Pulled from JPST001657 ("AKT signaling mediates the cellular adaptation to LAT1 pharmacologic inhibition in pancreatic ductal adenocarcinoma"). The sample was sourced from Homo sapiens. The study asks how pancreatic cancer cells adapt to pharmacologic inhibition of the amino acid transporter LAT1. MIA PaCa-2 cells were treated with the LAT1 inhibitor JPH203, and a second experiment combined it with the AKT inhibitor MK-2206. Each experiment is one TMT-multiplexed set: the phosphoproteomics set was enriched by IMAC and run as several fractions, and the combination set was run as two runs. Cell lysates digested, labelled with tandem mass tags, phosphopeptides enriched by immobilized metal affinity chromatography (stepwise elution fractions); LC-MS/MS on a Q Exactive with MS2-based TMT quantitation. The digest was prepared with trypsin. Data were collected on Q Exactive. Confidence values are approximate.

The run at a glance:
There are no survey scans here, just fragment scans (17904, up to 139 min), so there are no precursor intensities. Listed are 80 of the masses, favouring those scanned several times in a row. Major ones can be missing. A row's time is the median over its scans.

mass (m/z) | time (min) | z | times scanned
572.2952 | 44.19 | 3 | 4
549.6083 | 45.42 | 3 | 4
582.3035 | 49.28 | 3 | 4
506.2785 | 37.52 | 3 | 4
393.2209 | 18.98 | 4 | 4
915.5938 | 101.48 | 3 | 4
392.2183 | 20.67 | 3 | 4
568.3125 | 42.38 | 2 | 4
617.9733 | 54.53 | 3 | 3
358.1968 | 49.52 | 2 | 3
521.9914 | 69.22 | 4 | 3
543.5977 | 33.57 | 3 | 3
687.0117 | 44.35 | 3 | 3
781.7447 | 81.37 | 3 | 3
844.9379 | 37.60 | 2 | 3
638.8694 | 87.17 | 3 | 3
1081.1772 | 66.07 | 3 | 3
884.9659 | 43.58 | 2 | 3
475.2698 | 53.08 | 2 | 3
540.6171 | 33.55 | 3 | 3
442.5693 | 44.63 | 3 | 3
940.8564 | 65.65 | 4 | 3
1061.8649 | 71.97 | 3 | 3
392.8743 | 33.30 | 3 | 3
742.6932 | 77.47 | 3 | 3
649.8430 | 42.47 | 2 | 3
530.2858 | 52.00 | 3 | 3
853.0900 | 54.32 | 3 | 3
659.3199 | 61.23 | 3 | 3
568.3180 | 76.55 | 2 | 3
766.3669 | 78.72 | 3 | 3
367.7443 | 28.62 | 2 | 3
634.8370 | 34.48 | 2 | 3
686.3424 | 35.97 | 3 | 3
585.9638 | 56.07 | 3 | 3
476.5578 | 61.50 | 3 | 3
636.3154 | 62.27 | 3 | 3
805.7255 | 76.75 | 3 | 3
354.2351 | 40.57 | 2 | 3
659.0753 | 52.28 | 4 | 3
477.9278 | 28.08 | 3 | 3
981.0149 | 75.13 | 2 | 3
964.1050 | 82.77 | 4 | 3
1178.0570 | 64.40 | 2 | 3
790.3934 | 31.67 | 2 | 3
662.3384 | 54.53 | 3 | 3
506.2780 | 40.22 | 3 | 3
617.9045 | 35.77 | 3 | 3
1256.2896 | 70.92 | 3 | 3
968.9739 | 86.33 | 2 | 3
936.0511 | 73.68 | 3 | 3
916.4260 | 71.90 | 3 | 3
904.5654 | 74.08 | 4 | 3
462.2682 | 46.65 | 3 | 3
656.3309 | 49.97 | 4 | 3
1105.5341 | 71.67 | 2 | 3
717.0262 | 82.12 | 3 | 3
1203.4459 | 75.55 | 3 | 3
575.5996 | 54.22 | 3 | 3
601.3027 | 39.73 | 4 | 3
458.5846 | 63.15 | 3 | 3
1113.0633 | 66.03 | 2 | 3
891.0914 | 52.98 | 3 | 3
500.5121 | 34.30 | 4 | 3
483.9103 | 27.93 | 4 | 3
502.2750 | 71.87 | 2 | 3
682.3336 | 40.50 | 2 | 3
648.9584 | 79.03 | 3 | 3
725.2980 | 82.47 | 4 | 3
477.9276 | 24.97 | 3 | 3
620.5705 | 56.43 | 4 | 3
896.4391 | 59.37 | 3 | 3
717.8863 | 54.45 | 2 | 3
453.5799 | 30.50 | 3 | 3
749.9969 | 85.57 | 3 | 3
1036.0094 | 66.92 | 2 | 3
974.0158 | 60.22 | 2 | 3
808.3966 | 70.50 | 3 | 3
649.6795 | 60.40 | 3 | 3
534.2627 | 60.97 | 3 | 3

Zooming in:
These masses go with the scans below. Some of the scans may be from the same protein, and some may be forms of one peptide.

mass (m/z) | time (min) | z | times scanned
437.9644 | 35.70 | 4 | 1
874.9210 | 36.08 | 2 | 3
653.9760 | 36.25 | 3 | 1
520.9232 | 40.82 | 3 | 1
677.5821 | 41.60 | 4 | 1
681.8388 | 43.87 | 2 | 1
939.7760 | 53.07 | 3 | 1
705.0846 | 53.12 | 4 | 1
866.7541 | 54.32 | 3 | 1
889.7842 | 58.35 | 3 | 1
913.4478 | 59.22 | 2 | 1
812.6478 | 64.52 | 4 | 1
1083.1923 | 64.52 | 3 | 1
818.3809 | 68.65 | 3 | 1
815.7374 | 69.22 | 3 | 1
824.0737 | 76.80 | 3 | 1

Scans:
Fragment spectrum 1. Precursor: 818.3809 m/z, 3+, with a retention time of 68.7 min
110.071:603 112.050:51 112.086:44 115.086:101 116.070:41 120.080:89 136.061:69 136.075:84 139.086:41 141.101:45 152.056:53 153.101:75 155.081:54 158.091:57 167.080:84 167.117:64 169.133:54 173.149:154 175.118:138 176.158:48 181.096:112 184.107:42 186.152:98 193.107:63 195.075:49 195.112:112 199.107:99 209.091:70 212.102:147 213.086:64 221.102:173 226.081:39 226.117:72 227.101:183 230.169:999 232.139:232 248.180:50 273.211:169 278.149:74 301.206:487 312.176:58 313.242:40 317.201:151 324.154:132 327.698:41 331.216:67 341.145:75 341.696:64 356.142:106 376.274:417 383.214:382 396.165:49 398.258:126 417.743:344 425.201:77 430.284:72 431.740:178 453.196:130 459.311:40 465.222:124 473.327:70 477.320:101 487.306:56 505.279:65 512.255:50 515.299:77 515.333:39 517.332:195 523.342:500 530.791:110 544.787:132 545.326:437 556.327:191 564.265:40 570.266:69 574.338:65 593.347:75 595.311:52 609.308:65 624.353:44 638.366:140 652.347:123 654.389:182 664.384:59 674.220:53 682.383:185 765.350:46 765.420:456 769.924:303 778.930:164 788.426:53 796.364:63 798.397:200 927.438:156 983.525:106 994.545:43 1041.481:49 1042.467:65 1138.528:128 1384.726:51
What each peak is: {"Imm-H": 110.071, "Imm-F": 120.080, "PP-CO internal": 167.117, "PN-CO internal": 184.107, "PP internal": 195.112, "PE-CO internal": 199.107, "PE-H2O internal": 209.091, "PN internal": 212.102, "PE internal": 227.101, "intact tag": 230.169, "a1+": 273.211, "b1+": 301.206, "PPE internal": 324.154, "EPN internal": 341.145, "b4++": 341.696, "PEE internal": 356.142, "y1+": 376.274, "b5-H3PO4++": 383.214, "b2+": 398.258, "b6-H3PO4++": 431.740, "PPEE internal": 453.196, "a3+": 517.332, "y2+": 523.342, "b8-H3PO4++": 544.787, "b3+": 545.326, "b9-H3PO4++": 609.308, "y3+": 638.366, "a4+": 654.389, "b4+": 682.383, "b5-H3PO4+": 765.420, "y4+": 798.397, "y5+": 927.438, "y6+": 1041.481, "y7+": 1138.528}
Rank 1: (tmt)-APFHT(ph)PPEEPNEC(cam)DFK(tmt) 99%

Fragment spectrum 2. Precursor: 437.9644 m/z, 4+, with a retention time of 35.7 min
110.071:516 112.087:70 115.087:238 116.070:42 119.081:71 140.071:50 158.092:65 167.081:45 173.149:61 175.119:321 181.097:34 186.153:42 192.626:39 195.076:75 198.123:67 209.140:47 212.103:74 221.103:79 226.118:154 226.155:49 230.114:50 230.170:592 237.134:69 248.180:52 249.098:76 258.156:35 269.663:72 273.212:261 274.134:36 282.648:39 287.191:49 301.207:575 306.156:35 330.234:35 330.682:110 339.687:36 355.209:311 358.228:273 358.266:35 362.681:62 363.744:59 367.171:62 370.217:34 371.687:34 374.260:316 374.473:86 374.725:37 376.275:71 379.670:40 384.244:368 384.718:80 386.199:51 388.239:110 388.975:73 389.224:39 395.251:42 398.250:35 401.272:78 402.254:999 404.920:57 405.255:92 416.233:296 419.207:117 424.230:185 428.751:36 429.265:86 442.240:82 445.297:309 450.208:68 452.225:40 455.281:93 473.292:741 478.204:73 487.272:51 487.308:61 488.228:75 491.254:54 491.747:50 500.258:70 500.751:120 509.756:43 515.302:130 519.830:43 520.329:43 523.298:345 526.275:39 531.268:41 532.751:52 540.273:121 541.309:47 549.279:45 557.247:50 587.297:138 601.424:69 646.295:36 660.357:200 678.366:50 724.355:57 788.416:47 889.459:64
What each peak is: {"Imm-H": 110.071, "Imm-R-NH3": 112.087, "y1-NH3+": 158.092, "y1+": 175.119, "PQ-CO internal": 198.123, "HV-CO internal": 209.140, "QT-H2O internal": 212.103, "PQ internal": 226.118, "QT internal": 230.114, "intact tag": 230.170, "HV internal": 237.134, "y2-CH4SO+": 258.156, "a1+": 273.212, "b1+": 301.207, "y3-CH4SO+": 355.209, "y6-H3PO4++": 362.681, "TQH internal": 367.171, "a2+": 374.260, "b2-H2O+": 384.244, "b2+": 402.254, "y3+": 419.207, "a3+": 445.297, "b3-H2O+": 455.281, "b3+": 473.292, "y4-H3PO4+": 488.228, "y5-H3PO4+": 587.297, "y6-H3PO4+": 724.355}
Rank 1: (tmt)-ATAPQTQHVS(ph)PM(ox)R 99%

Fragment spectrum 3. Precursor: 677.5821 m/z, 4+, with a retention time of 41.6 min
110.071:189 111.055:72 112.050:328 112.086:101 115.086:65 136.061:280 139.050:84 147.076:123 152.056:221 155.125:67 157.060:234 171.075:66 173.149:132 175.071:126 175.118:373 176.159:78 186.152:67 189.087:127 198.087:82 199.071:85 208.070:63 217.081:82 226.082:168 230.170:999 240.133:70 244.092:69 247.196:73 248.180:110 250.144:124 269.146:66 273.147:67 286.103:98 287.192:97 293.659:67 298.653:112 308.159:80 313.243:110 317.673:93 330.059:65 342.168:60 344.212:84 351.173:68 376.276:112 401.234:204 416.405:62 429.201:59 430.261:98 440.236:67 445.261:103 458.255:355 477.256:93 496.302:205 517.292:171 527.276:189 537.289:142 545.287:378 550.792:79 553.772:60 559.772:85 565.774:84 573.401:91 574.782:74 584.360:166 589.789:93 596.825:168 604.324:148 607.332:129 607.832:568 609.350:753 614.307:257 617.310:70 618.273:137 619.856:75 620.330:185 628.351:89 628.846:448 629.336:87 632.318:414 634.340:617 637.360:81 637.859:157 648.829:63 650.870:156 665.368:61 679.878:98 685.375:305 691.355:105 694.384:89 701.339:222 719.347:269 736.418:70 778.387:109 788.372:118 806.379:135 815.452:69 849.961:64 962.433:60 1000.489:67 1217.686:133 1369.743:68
What each peak is: {"Imm-H": 110.071, "Imm-R-NH3": 112.086, "y1+": 175.118, "intact tag": 230.170, "y4++": 269.146, "b1+": 287.192, "y5++": 317.673, "b2+": 344.212, "b3+": 401.234, "a4+": 430.261, "y3+": 440.236, "b4+": 458.255, "y6++": 496.302, "a5+": 517.292, "b5-H2O+": 527.276, "y4+": 537.289, "b5+": 545.287, "PEK(tmt) internal": 584.360, "a6+": 604.324, "y8++": 609.350, "b6-H2O+": 614.307, "y5-NH3+": 617.310, "b6+": 632.318, "y5+": 634.340, "y9-H3PO4++": 650.870, "a7+": 691.355, "y10-H3PO4++": 694.384, "b7-H2O+": 701.339, "b7+": 719.347, "a8+": 778.387, "b8-H2O+": 788.372, "b8+": 806.379, "y12-H3PO4++": 815.452, "b10-H2O+": 962.433, "y8+": 1217.686}
Rank 1: (tmt)-GGGGSSSSSSELST(ph)PEK(tmt)PPHQR 95%

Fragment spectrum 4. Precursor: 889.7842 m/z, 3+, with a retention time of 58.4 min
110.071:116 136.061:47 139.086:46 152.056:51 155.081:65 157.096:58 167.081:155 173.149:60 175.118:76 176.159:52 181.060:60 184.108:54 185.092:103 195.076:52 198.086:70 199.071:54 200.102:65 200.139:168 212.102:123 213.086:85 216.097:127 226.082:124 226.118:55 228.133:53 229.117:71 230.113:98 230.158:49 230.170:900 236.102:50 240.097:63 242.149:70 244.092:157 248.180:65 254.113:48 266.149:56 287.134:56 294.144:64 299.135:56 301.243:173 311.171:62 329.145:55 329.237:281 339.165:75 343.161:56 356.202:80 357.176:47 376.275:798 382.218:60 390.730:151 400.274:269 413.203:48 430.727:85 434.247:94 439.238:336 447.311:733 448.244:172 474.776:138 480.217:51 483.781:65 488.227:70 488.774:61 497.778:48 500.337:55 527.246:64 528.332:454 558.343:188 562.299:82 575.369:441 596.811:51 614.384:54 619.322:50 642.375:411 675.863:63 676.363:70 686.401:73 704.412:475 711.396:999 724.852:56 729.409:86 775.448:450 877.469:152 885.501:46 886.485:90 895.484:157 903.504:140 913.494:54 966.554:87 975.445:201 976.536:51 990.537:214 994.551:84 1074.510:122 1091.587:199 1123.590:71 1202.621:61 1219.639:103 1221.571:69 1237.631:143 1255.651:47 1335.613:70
What each peak is: {"PS-CO internal": 157.096, "PS-H2O internal": 167.081, "PS internal": 185.092, "SQ-H2O internal": 198.086, "AQ internal": 200.102, "NI-CO internal": 200.139, "QT-H2O internal": 212.102, "SQ internal": 216.097, "EN-H2O internal": 226.082, "NI internal": 228.133, "VE internal": 229.117, "QT internal": 230.113, "intact tag": 230.170, "IQ internal": 242.149, "EN internal": 244.092, "SQA internal": 287.134, "a1+": 301.243, "QAE internal": 329.145, "b1+": 329.237, "ENI-H2O internal": 339.165, "VEN internal": 343.161, "ENI internal": 357.176, "y1+": 376.275, "b2+": 400.274, "PSVE internal": 413.203, "y2+": 447.311, "a3+": 500.337, "PSVEN internal": 527.246, "b3+": 528.332, "y3-NH3+": 558.343, "y3+": 575.369, "a4+": 614.384, "b4+": 642.375, "y4-H2O+": 686.401, "y4+": 704.412, "b5-H3PO4+": 711.396, "y5+": 775.448, "y6-H2O+": 885.501, "y6-NH3+": 886.485, "b7-H3PO4+": 895.484, "y6+": 903.504, "b7-H2O+": 975.445, "y7+": 990.537, "b8-H3PO4+": 994.551, "b8-H2O+": 1074.510, "y8+": 1091.587, "b9-H3PO4+": 1123.590, "y9-NH3+": 1202.621, "y9+": 1219.639, "b9+": 1221.571, "b10-H3PO4+": 1237.631, "b10+": 1335.613}
Rank 1: (tmt)-VAQNS(ph)PSVENIQTSQAEQAK(tmt) 99%

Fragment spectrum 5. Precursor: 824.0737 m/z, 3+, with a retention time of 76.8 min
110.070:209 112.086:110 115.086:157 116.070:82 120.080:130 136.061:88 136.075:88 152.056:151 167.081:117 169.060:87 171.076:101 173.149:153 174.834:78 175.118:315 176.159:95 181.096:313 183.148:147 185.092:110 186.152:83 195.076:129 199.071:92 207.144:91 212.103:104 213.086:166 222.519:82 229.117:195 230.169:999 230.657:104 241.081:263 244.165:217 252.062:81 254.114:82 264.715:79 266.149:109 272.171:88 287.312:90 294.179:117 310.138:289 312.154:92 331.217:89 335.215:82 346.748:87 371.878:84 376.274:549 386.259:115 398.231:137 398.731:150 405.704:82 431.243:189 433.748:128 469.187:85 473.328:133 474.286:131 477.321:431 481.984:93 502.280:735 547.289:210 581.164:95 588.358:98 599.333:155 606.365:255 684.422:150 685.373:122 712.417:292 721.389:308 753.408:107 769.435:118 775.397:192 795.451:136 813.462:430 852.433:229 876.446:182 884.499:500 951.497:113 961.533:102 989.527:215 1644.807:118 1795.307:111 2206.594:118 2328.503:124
What each peak is: {"intact tag": 230.169, "y1+": 376.274, "b2+": 431.243, "a3+": 474.286, "y2+": 477.321, "b3+": 502.280, "y3-H2O+": 588.358, "b4+": 599.333, "y3+": 606.365, "a5+": 684.422, "b5+": 712.417, "y4+": 721.389, "b6-H2O+": 795.451, "b6+": 813.462, "y5+": 852.433, "b7+": 884.499, "y6+": 951.497}
Rank 1: (tmt)-SNAPITAPT(ph)EVEVMDETK(tmt) 90%

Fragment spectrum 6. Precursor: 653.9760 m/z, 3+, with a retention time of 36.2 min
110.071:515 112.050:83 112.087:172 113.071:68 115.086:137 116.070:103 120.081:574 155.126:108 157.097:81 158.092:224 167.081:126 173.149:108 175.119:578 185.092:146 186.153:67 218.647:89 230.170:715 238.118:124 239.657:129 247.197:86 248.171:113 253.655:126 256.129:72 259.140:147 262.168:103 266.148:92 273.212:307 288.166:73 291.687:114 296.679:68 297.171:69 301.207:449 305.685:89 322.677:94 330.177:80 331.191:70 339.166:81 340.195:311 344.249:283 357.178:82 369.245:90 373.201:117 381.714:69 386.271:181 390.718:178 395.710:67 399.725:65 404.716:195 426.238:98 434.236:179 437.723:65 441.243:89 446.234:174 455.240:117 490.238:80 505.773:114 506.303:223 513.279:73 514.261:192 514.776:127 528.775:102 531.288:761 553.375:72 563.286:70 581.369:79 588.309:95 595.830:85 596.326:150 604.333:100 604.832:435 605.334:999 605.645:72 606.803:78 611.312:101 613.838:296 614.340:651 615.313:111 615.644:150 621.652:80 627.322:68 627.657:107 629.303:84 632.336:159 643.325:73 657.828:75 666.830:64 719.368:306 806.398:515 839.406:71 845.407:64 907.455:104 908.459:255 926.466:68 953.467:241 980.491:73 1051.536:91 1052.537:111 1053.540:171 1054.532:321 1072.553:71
What each peak is: {"Imm-H": 110.071, "Imm-R-NH3": 112.087, "Imm-F": 120.081, "y1-NH3+": 158.092, "y1+": 175.119, "intact tag": 230.170, "PSA-H2O internal": 238.118, "b2-NH3++": 253.655, "PSA internal": 256.129, "y2-NH3+": 259.140, "b2++": 262.168, "y5++": 266.148, "b3-H2O++": 296.679, "b3-NH3++": 297.171, "b3++": 305.685, "y3-NH3+": 330.177, "b4-H3PO4++": 340.195, "TPSA internal": 357.178, "b1+": 386.271, "b5-H3PO4++": 404.716, "y4+": 434.236, "b6-H3PO4++": 455.240, "b2-NH3+": 506.303, "y5-H2O+": 513.279, "y5-NH3+": 514.261, "b7-H3PO4++": 528.775, "y5+": 531.288, "y6-NH3+": 615.313, "y6+": 632.336, "y7+": 719.368, "y8+": 806.398, "y9+": 953.467}
Rank 1: (tmt)-RHSS(ph)ETFSSTPSATR 60%; (tmt)-RHS(ph)SETFSSTPSATR 40%
The site of the modification is ambiguous.

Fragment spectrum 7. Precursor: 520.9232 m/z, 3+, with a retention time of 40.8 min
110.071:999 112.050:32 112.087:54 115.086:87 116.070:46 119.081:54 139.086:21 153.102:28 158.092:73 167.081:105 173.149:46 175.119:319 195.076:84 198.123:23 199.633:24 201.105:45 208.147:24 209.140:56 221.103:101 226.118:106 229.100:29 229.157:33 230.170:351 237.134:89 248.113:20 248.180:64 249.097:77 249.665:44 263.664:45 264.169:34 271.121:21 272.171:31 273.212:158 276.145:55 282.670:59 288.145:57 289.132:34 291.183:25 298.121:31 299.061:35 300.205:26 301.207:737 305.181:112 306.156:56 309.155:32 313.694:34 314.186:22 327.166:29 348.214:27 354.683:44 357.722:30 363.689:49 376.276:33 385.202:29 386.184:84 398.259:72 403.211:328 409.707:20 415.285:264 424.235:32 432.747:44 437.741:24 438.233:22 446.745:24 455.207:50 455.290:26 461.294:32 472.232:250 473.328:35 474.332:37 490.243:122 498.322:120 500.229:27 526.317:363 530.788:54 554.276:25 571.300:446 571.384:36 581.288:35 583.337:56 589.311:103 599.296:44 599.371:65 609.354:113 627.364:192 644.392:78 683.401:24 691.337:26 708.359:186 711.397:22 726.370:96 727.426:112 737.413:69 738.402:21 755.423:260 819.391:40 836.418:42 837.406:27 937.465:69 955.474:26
What each peak is: {"Imm-H": 110.071, "Imm-R-NH3": 112.087, "y1-NH3+": 158.092, "y1+": 175.119, "PQ-CO internal": 198.123, "PM-CO internal": 201.105, "HV-CO internal": 209.140, "PQ internal": 226.118, "PM internal": 229.100, "intact tag": 230.170, "HV internal": 237.134, "a1+": 273.212, "y2-NH3+": 289.132, "b1+": 301.207, "y2+": 306.156, "PQT-H2O internal": 309.155, "PQT internal": 327.166, "y6-H3PO4++": 354.683, "y3-H2O+": 385.202, "y3-NH3+": 386.184, "b2+": 398.259, "y3+": 403.211, "b6-H2O++": 437.741, "b6-NH3++": 438.233, "b6++": 446.745, "y4-H3PO4+": 472.232, "a3+": 498.322, "b3+": 526.317, "b8-H3PO4++": 530.788, "y5-H3PO4+": 571.300, "a4+": 599.371, "b4-H2O+": 609.354, "b4+": 627.364, "y6-H3PO4+": 708.359, "a5+": 727.426, "b5-H2O+": 737.413, "b5-NH3+": 738.402, "b5+": 755.423, "y7-H3PO4+": 836.418, "y8-H3PO4+": 937.465}
Rank 1: (tmt)-APQTQHVS(ph)PMR 99%

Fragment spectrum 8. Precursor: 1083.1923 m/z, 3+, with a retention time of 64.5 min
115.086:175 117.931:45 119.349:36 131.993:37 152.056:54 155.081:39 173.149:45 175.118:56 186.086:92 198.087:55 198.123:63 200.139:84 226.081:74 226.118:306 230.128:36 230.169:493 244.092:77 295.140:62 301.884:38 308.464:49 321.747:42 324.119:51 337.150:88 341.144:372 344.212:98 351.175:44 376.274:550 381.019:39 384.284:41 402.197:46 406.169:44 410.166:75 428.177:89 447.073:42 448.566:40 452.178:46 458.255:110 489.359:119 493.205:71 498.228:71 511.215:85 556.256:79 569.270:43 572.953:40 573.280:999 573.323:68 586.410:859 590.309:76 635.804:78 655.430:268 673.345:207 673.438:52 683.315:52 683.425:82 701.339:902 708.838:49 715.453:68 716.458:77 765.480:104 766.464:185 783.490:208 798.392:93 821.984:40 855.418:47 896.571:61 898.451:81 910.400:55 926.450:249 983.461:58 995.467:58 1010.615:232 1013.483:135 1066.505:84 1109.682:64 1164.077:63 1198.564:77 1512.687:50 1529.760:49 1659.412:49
What each peak is: {"AN internal": 186.086, "QP-CO internal": 198.123, "QP internal": 226.118, "intact tag": 230.169, "DQ internal": 244.092, "DQP internal": 341.144, "b1+": 344.212, "y1+": 376.274, "STVN internal": 402.197, "PQDS internal": 428.177, "b2+": 458.255, "y2+": 489.359, "PQSAN internal": 498.228, "b3-NH3+": 556.256, "PQSANA internal": 569.270, "b3+": 573.280, "y3+": 586.410, "y4-H3PO4+": 655.430, "a4+": 673.345, "b4+": 701.339, "y5-H3PO4+": 783.490, "b5+": 798.392, "y6-H3PO4+": 896.571, "a6+": 898.451, "b6+": 926.450, "b7-H2O+": 995.467, "y7-H3PO4+": 1010.615, "b7+": 1013.483, "b8-H2O+": 1066.505, "y8-H3PO4+": 1109.682, "b9+": 1198.564, "b12+": 1512.687}
Rank 1: (tmt)-NNDQPQSANANEPQDSTVNLQS(ph)PLK(tmt) 99%

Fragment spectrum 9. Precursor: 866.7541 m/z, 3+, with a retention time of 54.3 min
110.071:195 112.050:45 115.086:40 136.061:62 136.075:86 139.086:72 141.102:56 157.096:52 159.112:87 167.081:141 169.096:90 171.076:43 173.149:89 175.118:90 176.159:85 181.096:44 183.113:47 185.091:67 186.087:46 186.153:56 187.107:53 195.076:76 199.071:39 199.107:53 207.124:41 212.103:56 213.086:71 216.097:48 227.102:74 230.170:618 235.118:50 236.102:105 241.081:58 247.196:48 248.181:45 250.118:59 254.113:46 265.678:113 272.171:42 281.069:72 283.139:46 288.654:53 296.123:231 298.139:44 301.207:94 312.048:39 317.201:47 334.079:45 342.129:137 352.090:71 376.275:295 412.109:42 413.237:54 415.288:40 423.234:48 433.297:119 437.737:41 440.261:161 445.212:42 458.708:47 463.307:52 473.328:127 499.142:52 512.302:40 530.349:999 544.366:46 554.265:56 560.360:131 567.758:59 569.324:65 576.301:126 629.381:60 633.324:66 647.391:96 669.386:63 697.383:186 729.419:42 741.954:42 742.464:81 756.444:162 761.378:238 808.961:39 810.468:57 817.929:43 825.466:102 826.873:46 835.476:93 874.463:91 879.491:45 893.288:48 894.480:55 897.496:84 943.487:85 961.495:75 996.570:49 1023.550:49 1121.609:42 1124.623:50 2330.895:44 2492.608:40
What each peak is: {"intact tag": 230.170, "y3++": 265.678, "PSS(ph)-H2O internal": 334.079, "PSS(ph) internal": 352.090, "y1+": 376.275, "y6-H3PO4++": 413.237, "y2-H2O+": 415.288, "y2+": 433.297, "b3-CH4SO+": 512.302, "y3+": 530.349, "y8++": 554.265, "b4-CH4SO+": 569.324, "b3+": 576.301, "b4+": 633.324, "b5-CH4SO+": 697.383, "y5+": 756.444, "b5+": 761.378, "b6-CH4SO+": 810.468, "y6-H3PO4+": 825.466, "b6+": 874.463, "b7-CH4SO+": 897.496, "b7-H2O+": 943.487, "b7+": 961.495, "b8-CH4SO+": 996.570, "b9-CH4SO+": 1124.623}
Rank 1: (tmt)-M(ox)QAGQISVQSSEPSS(ph)PEPGK(tmt) 95%

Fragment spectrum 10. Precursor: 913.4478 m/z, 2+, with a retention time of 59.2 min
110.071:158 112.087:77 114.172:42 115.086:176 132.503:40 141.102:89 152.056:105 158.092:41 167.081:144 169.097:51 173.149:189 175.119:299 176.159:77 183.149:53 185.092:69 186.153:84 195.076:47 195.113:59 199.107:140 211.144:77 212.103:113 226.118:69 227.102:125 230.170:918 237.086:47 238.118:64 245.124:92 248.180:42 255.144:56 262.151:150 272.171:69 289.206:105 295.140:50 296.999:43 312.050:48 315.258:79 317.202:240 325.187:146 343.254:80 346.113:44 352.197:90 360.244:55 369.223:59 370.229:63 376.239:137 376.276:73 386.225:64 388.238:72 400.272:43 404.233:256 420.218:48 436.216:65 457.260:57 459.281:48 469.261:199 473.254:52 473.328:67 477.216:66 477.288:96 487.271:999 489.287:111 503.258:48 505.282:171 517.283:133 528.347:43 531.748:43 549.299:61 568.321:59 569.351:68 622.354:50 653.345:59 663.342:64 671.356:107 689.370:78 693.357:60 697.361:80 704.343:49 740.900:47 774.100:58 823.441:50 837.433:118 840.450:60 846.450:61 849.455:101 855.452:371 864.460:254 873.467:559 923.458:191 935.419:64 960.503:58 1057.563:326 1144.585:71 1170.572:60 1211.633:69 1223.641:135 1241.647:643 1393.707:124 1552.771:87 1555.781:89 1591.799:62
What each peak is: {"Imm-R-NH3": 112.087, "y1-NH3+": 158.092, "y1+": 175.119, "intact tag": 230.170, "y2-NH3+": 245.124, "y2+": 262.151, "a1+": 289.206, "b1+": 317.202, "PLN internal": 325.187, "a2+": 376.239, "b2-H2O+": 386.225, "b2+": 404.233, "y4+": 436.216, "a3+": 477.288, "b3-H2O+": 487.271, "b3+": 505.282, "y5+": 549.299, "PSPLNL internal": 622.354, "y6+": 663.342, "b5-H3PO4+": 671.356, "p-H3PO4++": 864.460, "y9+": 960.503, "y10+": 1057.563, "y12-H3PO4+": 1223.641}
Rank 1: (tmt)-SSTPS(ph)PSPLNLSSSR 50%; (tmt)-SST(ph)PSPSPLNLSSSR 40%; (tmt)-SSTPSPS(ph)PLNLSSSR 5%
The site of the modification is ambiguous.

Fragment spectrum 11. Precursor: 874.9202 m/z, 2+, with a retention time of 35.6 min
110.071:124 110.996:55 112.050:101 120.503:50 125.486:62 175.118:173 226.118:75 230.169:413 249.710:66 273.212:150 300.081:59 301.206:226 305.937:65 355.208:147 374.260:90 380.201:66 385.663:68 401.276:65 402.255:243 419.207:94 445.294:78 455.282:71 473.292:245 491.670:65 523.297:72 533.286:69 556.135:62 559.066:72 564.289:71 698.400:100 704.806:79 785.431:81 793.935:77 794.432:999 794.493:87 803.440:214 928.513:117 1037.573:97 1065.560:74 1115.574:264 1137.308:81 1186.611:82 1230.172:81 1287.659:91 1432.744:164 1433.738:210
Same neutral mass as scan 2, at another charge and at about the same time. Recurring here: scan 2's b1+, b2+, b3+, y1+ and y3+.
What each peak is: {"Imm-H": 110.071, "y1+": 175.118, "intact tag": 230.169, "a1+": 273.212, "b1+": 301.206, "y3-CH4SO+": 355.208, "a2+": 374.260, "b2+": 402.255, "y3+": 419.207, "a3+": 445.294, "b3-H2O+": 455.282, "b3+": 473.292, "b5+": 698.400}
Rank 1: (tmt)-ATAPQTQHVS(ph)PM(ox)R 75%; (tmt)-ATAPQT(ph)QHVSPM(ox)R 25%
The site of the modification is ambiguous.

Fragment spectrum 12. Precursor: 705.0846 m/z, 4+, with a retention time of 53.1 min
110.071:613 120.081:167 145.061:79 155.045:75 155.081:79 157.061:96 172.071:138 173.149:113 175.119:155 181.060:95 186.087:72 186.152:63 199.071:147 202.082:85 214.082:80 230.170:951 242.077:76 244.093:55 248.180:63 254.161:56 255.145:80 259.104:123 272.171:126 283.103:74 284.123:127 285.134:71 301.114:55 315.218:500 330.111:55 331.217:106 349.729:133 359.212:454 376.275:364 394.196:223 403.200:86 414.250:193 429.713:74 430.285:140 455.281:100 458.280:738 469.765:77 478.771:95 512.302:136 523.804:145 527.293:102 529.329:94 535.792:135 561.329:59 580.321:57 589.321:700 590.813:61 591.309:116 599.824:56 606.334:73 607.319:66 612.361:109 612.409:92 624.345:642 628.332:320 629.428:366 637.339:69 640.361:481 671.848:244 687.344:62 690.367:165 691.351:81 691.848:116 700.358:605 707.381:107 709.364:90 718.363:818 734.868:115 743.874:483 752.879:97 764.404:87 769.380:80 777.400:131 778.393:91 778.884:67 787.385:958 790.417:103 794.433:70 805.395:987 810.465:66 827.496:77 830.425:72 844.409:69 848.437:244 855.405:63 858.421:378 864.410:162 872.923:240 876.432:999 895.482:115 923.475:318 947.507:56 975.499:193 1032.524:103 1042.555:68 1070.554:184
What each peak is: {"SG internal": 145.061, "GN internal": 172.071, "GQ internal": 186.087, "NS internal": 202.082, "intact tag": 230.170, "NE internal": 244.093, "PR internal": 254.161, "GNS internal": 259.104, "y3++": 315.218, "a1+": 331.217, "y4-H3PO4++": 349.729, "b1+": 359.212, "y1+": 376.275, "y5-H3PO4++": 414.250, "a2+": 430.285, "b2+": 458.280, "y6-H3PO4++": 478.771, "y7-H3PO4++": 535.792, "a3+": 561.329, "b3+": 589.321, "y8-H3PO4++": 599.824, "y9-H3PO4++": 628.332, "y3+": 629.428, "y10-H3PO4++": 671.848, "a4+": 690.367, "b4-H2O+": 700.358, "b4+": 718.363, "y12-H3PO4++": 743.874, "a5+": 777.400, "b5-H2O+": 787.385, "b5+": 805.395, "y5-H3PO4+": 827.496, "y14-H3PO4++": 844.409, "a6+": 848.437, "b6-H2O+": 858.421, "y15-H3PO4++": 872.923, "b6+": 876.432, "a7+": 947.507, "b7+": 975.499, "b8+": 1032.524}
Rank 1: (tmt)-EVMESAVGNSSGSGQNEES(ph)PRK(tmt) 99%

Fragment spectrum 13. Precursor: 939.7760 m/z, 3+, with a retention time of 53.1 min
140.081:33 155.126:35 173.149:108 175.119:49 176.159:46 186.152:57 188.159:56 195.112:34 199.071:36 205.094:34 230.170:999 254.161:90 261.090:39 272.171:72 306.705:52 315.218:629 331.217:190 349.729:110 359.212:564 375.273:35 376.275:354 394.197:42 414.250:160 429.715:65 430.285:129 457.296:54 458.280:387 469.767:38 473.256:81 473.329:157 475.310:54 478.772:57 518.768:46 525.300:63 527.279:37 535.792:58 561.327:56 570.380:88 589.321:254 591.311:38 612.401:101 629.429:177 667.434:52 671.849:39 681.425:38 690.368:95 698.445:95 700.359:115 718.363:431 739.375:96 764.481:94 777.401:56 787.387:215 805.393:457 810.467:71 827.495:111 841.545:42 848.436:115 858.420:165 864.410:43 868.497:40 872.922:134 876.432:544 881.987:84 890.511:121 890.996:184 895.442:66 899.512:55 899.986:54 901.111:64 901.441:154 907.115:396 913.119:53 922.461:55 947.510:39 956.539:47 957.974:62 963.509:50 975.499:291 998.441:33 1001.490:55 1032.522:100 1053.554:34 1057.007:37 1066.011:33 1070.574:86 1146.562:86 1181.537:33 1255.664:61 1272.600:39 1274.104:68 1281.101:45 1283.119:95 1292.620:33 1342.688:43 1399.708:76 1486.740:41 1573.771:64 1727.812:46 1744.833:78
Same neutral mass as scan 12, at another charge and at about the same time. The peaks in common include that scan's b4+, b5+, b6+, b7+, b8+, y1+, y3+ and y3++.
What each peak is: {"intact tag": 230.170, "PR internal": 254.161, "ME internal": 261.090, "y3-NH3++": 306.705, "y3++": 315.218, "a1+": 331.217, "y4-H3PO4++": 349.729, "b1+": 359.212, "y1+": 376.275, "y5-H3PO4++": 414.250, "a2+": 430.285, "b2+": 458.280, "y6-H3PO4++": 478.772, "y7-H3PO4++": 535.792, "a3+": 561.327, "b3+": 589.321, "y3-NH3+": 612.401, "y3+": 629.429, "y10-H3PO4++": 671.849, "a4+": 690.368, "y4-H3PO4+": 698.445, "b4-H2O+": 700.359, "b4+": 718.363, "a5+": 777.401, "b5-H2O+": 787.387, "b5+": 805.393, "y5-H3PO4+": 827.495, "a6+": 848.436, "b6-H2O+": 858.420, "y15-H3PO4++": 872.922, "b6+": 876.432, "p-H3PO4+++": 907.115, "y16-H3PO4++": 922.461, "a7+": 947.510, "y6-H3PO4+": 956.539, "y17-H3PO4++": 957.974, "b7+": 975.499, "y17-NH3++": 998.441, "y18-H3PO4++": 1001.490, "b8+": 1032.522, "y19-H3PO4++": 1066.011, "y7-H3PO4+": 1070.574, "b9+": 1146.562, "y9-H3PO4+": 1255.664, "y10-H3PO4+": 1342.688, "y11-H3PO4+": 1399.708, "y12-H3PO4+": 1486.740, "y13-H3PO4+": 1573.771, "y15-H3PO4+": 1744.833}
Rank 1: (tmt)-EVMESAVGNSSGSGQNEES(ph)PRK(tmt) 99%

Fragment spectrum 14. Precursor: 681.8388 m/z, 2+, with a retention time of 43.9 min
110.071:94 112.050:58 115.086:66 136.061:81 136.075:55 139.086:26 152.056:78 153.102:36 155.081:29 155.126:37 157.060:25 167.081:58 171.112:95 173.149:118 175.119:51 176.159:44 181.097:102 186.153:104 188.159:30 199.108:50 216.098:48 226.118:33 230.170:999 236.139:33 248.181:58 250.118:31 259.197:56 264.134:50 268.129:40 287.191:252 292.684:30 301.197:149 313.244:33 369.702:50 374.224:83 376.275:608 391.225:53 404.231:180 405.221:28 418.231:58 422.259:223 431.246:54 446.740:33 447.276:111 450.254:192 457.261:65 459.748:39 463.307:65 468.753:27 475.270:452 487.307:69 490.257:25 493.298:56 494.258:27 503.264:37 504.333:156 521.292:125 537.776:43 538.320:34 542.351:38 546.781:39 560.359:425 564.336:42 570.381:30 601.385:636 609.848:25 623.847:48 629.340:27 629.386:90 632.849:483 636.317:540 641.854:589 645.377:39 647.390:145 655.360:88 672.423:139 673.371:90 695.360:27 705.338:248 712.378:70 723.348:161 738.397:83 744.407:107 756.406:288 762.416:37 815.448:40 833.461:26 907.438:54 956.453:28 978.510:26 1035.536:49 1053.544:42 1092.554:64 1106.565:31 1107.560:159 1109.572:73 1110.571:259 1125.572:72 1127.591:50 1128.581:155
What each peak is: {"Imm-Y": 136.075, "intact tag": 230.170, "a1+": 259.197, "b1+": 287.191, "y1+": 376.275, "a2+": 422.259, "b2+": 450.254, "y2+": 463.307, "a3+": 493.298, "b3+": 521.292, "y3-H2O+": 542.351, "y3+": 560.359, "y4-H3PO4+": 629.386, "p-H3PO4++": 632.849, "b4+": 636.317, "b5-H3PO4+": 705.338, "y5-H3PO4+": 744.407, "y6-H3PO4+": 815.448, "y7-H3PO4+": 978.510}
Rank 1: (tmt)-GYADS(ph)PSK(tmt) 99%

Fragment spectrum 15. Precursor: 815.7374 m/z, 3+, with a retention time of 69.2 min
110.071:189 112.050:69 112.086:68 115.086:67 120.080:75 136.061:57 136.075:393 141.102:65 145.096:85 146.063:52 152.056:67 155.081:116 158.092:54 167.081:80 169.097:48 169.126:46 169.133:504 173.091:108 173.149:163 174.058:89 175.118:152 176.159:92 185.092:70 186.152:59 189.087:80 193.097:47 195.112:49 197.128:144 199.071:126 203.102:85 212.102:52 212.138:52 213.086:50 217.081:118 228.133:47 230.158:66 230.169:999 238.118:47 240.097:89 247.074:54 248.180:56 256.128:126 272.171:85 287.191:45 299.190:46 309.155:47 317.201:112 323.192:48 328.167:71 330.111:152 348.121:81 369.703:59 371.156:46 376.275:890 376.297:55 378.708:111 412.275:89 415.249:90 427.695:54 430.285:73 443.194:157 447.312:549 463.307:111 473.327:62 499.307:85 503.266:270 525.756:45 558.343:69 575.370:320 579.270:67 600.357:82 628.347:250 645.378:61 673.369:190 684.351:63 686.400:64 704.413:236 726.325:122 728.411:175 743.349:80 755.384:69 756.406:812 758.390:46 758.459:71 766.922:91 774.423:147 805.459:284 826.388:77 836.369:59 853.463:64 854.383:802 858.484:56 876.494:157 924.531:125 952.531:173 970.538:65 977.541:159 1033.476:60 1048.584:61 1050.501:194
What each peak is: {"TA-CO internal": 145.096, "TA-H2O internal": 155.081, "PV-CO internal": 169.133, "TA internal": 173.091, "DT-CO internal": 189.087, "PV internal": 197.128, "DT-H2O internal": 199.071, "DT internal": 217.081, "intact tag": 230.169, "MD internal": 247.074, "b1+": 317.201, "PVM internal": 328.167, "MDT-H2O internal": 330.111, "MDT internal": 348.121, "y1+": 376.275, "b2-H2O+": 412.275, "b2+": 430.285, "PVMD internal": 443.194, "y2+": 447.312, "b3-H3PO4+": 499.307, "y3-NH3+": 558.343, "y3+": 575.370, "b3-H2O+": 579.270, "b4-H3PO4+": 628.347, "y4-H2O+": 686.400, "y4+": 704.413, "b4+": 726.325, "b5-H3PO4+": 756.406, "y5+": 805.459, "a5+": 826.388, "b5-H2O+": 836.369, "b6-H3PO4+": 853.463, "b5+": 854.383, "y6-H2O+": 858.484, "y6+": 876.494, "b7-H3PO4+": 952.531, "y7+": 977.541, "b7-NH3+": 1033.476, "y8+": 1048.584, "b7+": 1050.501}
Rank 1: (tmt)-SLS(ph)EQPVMDTATATEQAK(tmt) 90%; (tmt)-S(ph)LSEQPVMDTATATEQAK(tmt) 5%
The site of the modification is ambiguous.

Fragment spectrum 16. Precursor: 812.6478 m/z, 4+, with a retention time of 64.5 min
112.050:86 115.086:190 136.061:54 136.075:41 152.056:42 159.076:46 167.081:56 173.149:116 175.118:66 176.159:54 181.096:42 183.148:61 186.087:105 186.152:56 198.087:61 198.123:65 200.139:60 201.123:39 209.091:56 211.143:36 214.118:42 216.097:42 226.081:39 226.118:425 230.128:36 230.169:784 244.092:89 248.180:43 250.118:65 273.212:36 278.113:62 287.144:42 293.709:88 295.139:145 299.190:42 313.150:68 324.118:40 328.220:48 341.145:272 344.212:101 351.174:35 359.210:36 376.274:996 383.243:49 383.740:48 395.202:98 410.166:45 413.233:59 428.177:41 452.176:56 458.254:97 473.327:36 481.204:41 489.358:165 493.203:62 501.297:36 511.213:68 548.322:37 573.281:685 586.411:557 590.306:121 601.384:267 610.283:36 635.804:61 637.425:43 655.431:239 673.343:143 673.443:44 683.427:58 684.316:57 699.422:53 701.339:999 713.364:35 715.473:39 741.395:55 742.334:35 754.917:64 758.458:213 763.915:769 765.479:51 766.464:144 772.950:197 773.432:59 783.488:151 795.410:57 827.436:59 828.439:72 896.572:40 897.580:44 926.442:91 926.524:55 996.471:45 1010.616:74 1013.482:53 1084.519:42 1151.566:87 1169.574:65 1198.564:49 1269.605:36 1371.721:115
The same neutral mass as scan 8, in a different charge state and at about the same time. The peaks in common include scan 8's b3+, b4+, b6+, b7+, b9+, y1+, y2+ and y3+.
What each peak is: {"intact tag": 230.169, "y3++": 293.709, "PQS-H2O internal": 295.139, "PQS internal": 313.150, "y4-H3PO4++": 328.220, "DQP internal": 341.145, "b1+": 344.212, "y1+": 376.274, "PQDS internal": 428.177, "b2+": 458.254, "y2+": 489.358, "b3+": 573.281, "y3+": 586.411, "y4-H3PO4+": 655.431, "a4+": 673.343, "b4-NH3+": 684.316, "b4+": 701.339, "y5-H3PO4+": 783.488, "y6-H3PO4+": 896.572, "y6-H3PO4+ M+1": 897.580, "b6+": 926.442, "y7-H3PO4+": 1010.616, "b7+": 1013.482, "b8+": 1084.519, "b9+": 1198.564, "b10+": 1269.605}
Rank 1: (tmt)-NNDQPQSANANEPQDSTVNLQS(ph)PLK(tmt) 99%

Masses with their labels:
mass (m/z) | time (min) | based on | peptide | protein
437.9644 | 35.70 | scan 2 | (tmt)-ATAPQTQHVS(ph)PM(ox)R | EEF1D
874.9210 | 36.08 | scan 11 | (tmt)-ATAPQTQHVS(ph)PM(ox)R (site uncertain) | EEF1D
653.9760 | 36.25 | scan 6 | (tmt)-RHSS(ph)ETFSSTPSATR (site uncertain) | IRS1
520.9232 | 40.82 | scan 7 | (tmt)-APQTQHVS(ph)PMR | EEF1D
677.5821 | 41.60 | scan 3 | (tmt)-GGGGSSSSSSELST(ph)PEK(tmt)PPHQR | TSC1
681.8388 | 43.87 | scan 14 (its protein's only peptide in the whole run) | (tmt)-GYADS(ph)PSK(tmt) | CAP1 (rests on one peptide)
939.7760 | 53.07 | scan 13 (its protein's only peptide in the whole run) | (tmt)-EVMESAVGNSSGSGQNEES(ph)PRK(tmt) | FBXO28 (rests on one peptide)
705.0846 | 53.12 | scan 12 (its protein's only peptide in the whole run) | (tmt)-EVMESAVGNSSGSGQNEES(ph)PRK(tmt) | FBXO28 (rests on one peptide)
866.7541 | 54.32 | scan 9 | (tmt)-M(ox)QAGQISVQSSEPSS(ph)PEPGK(tmt) | ZEB1
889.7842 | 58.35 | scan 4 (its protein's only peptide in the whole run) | (tmt)-VAQNS(ph)PSVENIQTSQAEQAK(tmt) | PHF3 (rests on one peptide)
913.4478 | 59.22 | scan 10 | (tmt)-SSTPS(ph)PSPLNLSSSR (site uncertain) | ZEB1
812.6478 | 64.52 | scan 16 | (tmt)-NNDQPQSANANEPQDSTVNLQS(ph)PLK(tmt) | ZEB1
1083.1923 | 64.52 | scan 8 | (tmt)-NNDQPQSANANEPQDSTVNLQS(ph)PLK(tmt) | ZEB1
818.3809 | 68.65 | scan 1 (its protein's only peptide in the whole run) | (tmt)-APFHT(ph)PPEEPNEC(cam)DFK(tmt) | DBF4 (rests on one peptide)
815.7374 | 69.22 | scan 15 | (tmt)-SLS(ph)EQPVMDTATATEQAK(tmt) (site uncertain) | NELFE
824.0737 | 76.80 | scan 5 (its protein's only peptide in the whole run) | (tmt)-SNAPITAPT(ph)EVEVMDETK(tmt) | CSNK1G3 (rests on one peptide)

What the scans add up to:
- Scans 2, 7 and 11: 2 peptides of Elongation factor 1-delta (EEF1D, P29692). These scans cover residues 124-136 of its 281 residues.
- Scans 8, 9, 10 and 16: 3 peptides of Zinc finger E-box-binding homeobox 1 (ZEB1, P37275). These scans cover residues 632-651, 658-682 and 700-714 of its 1124 residues.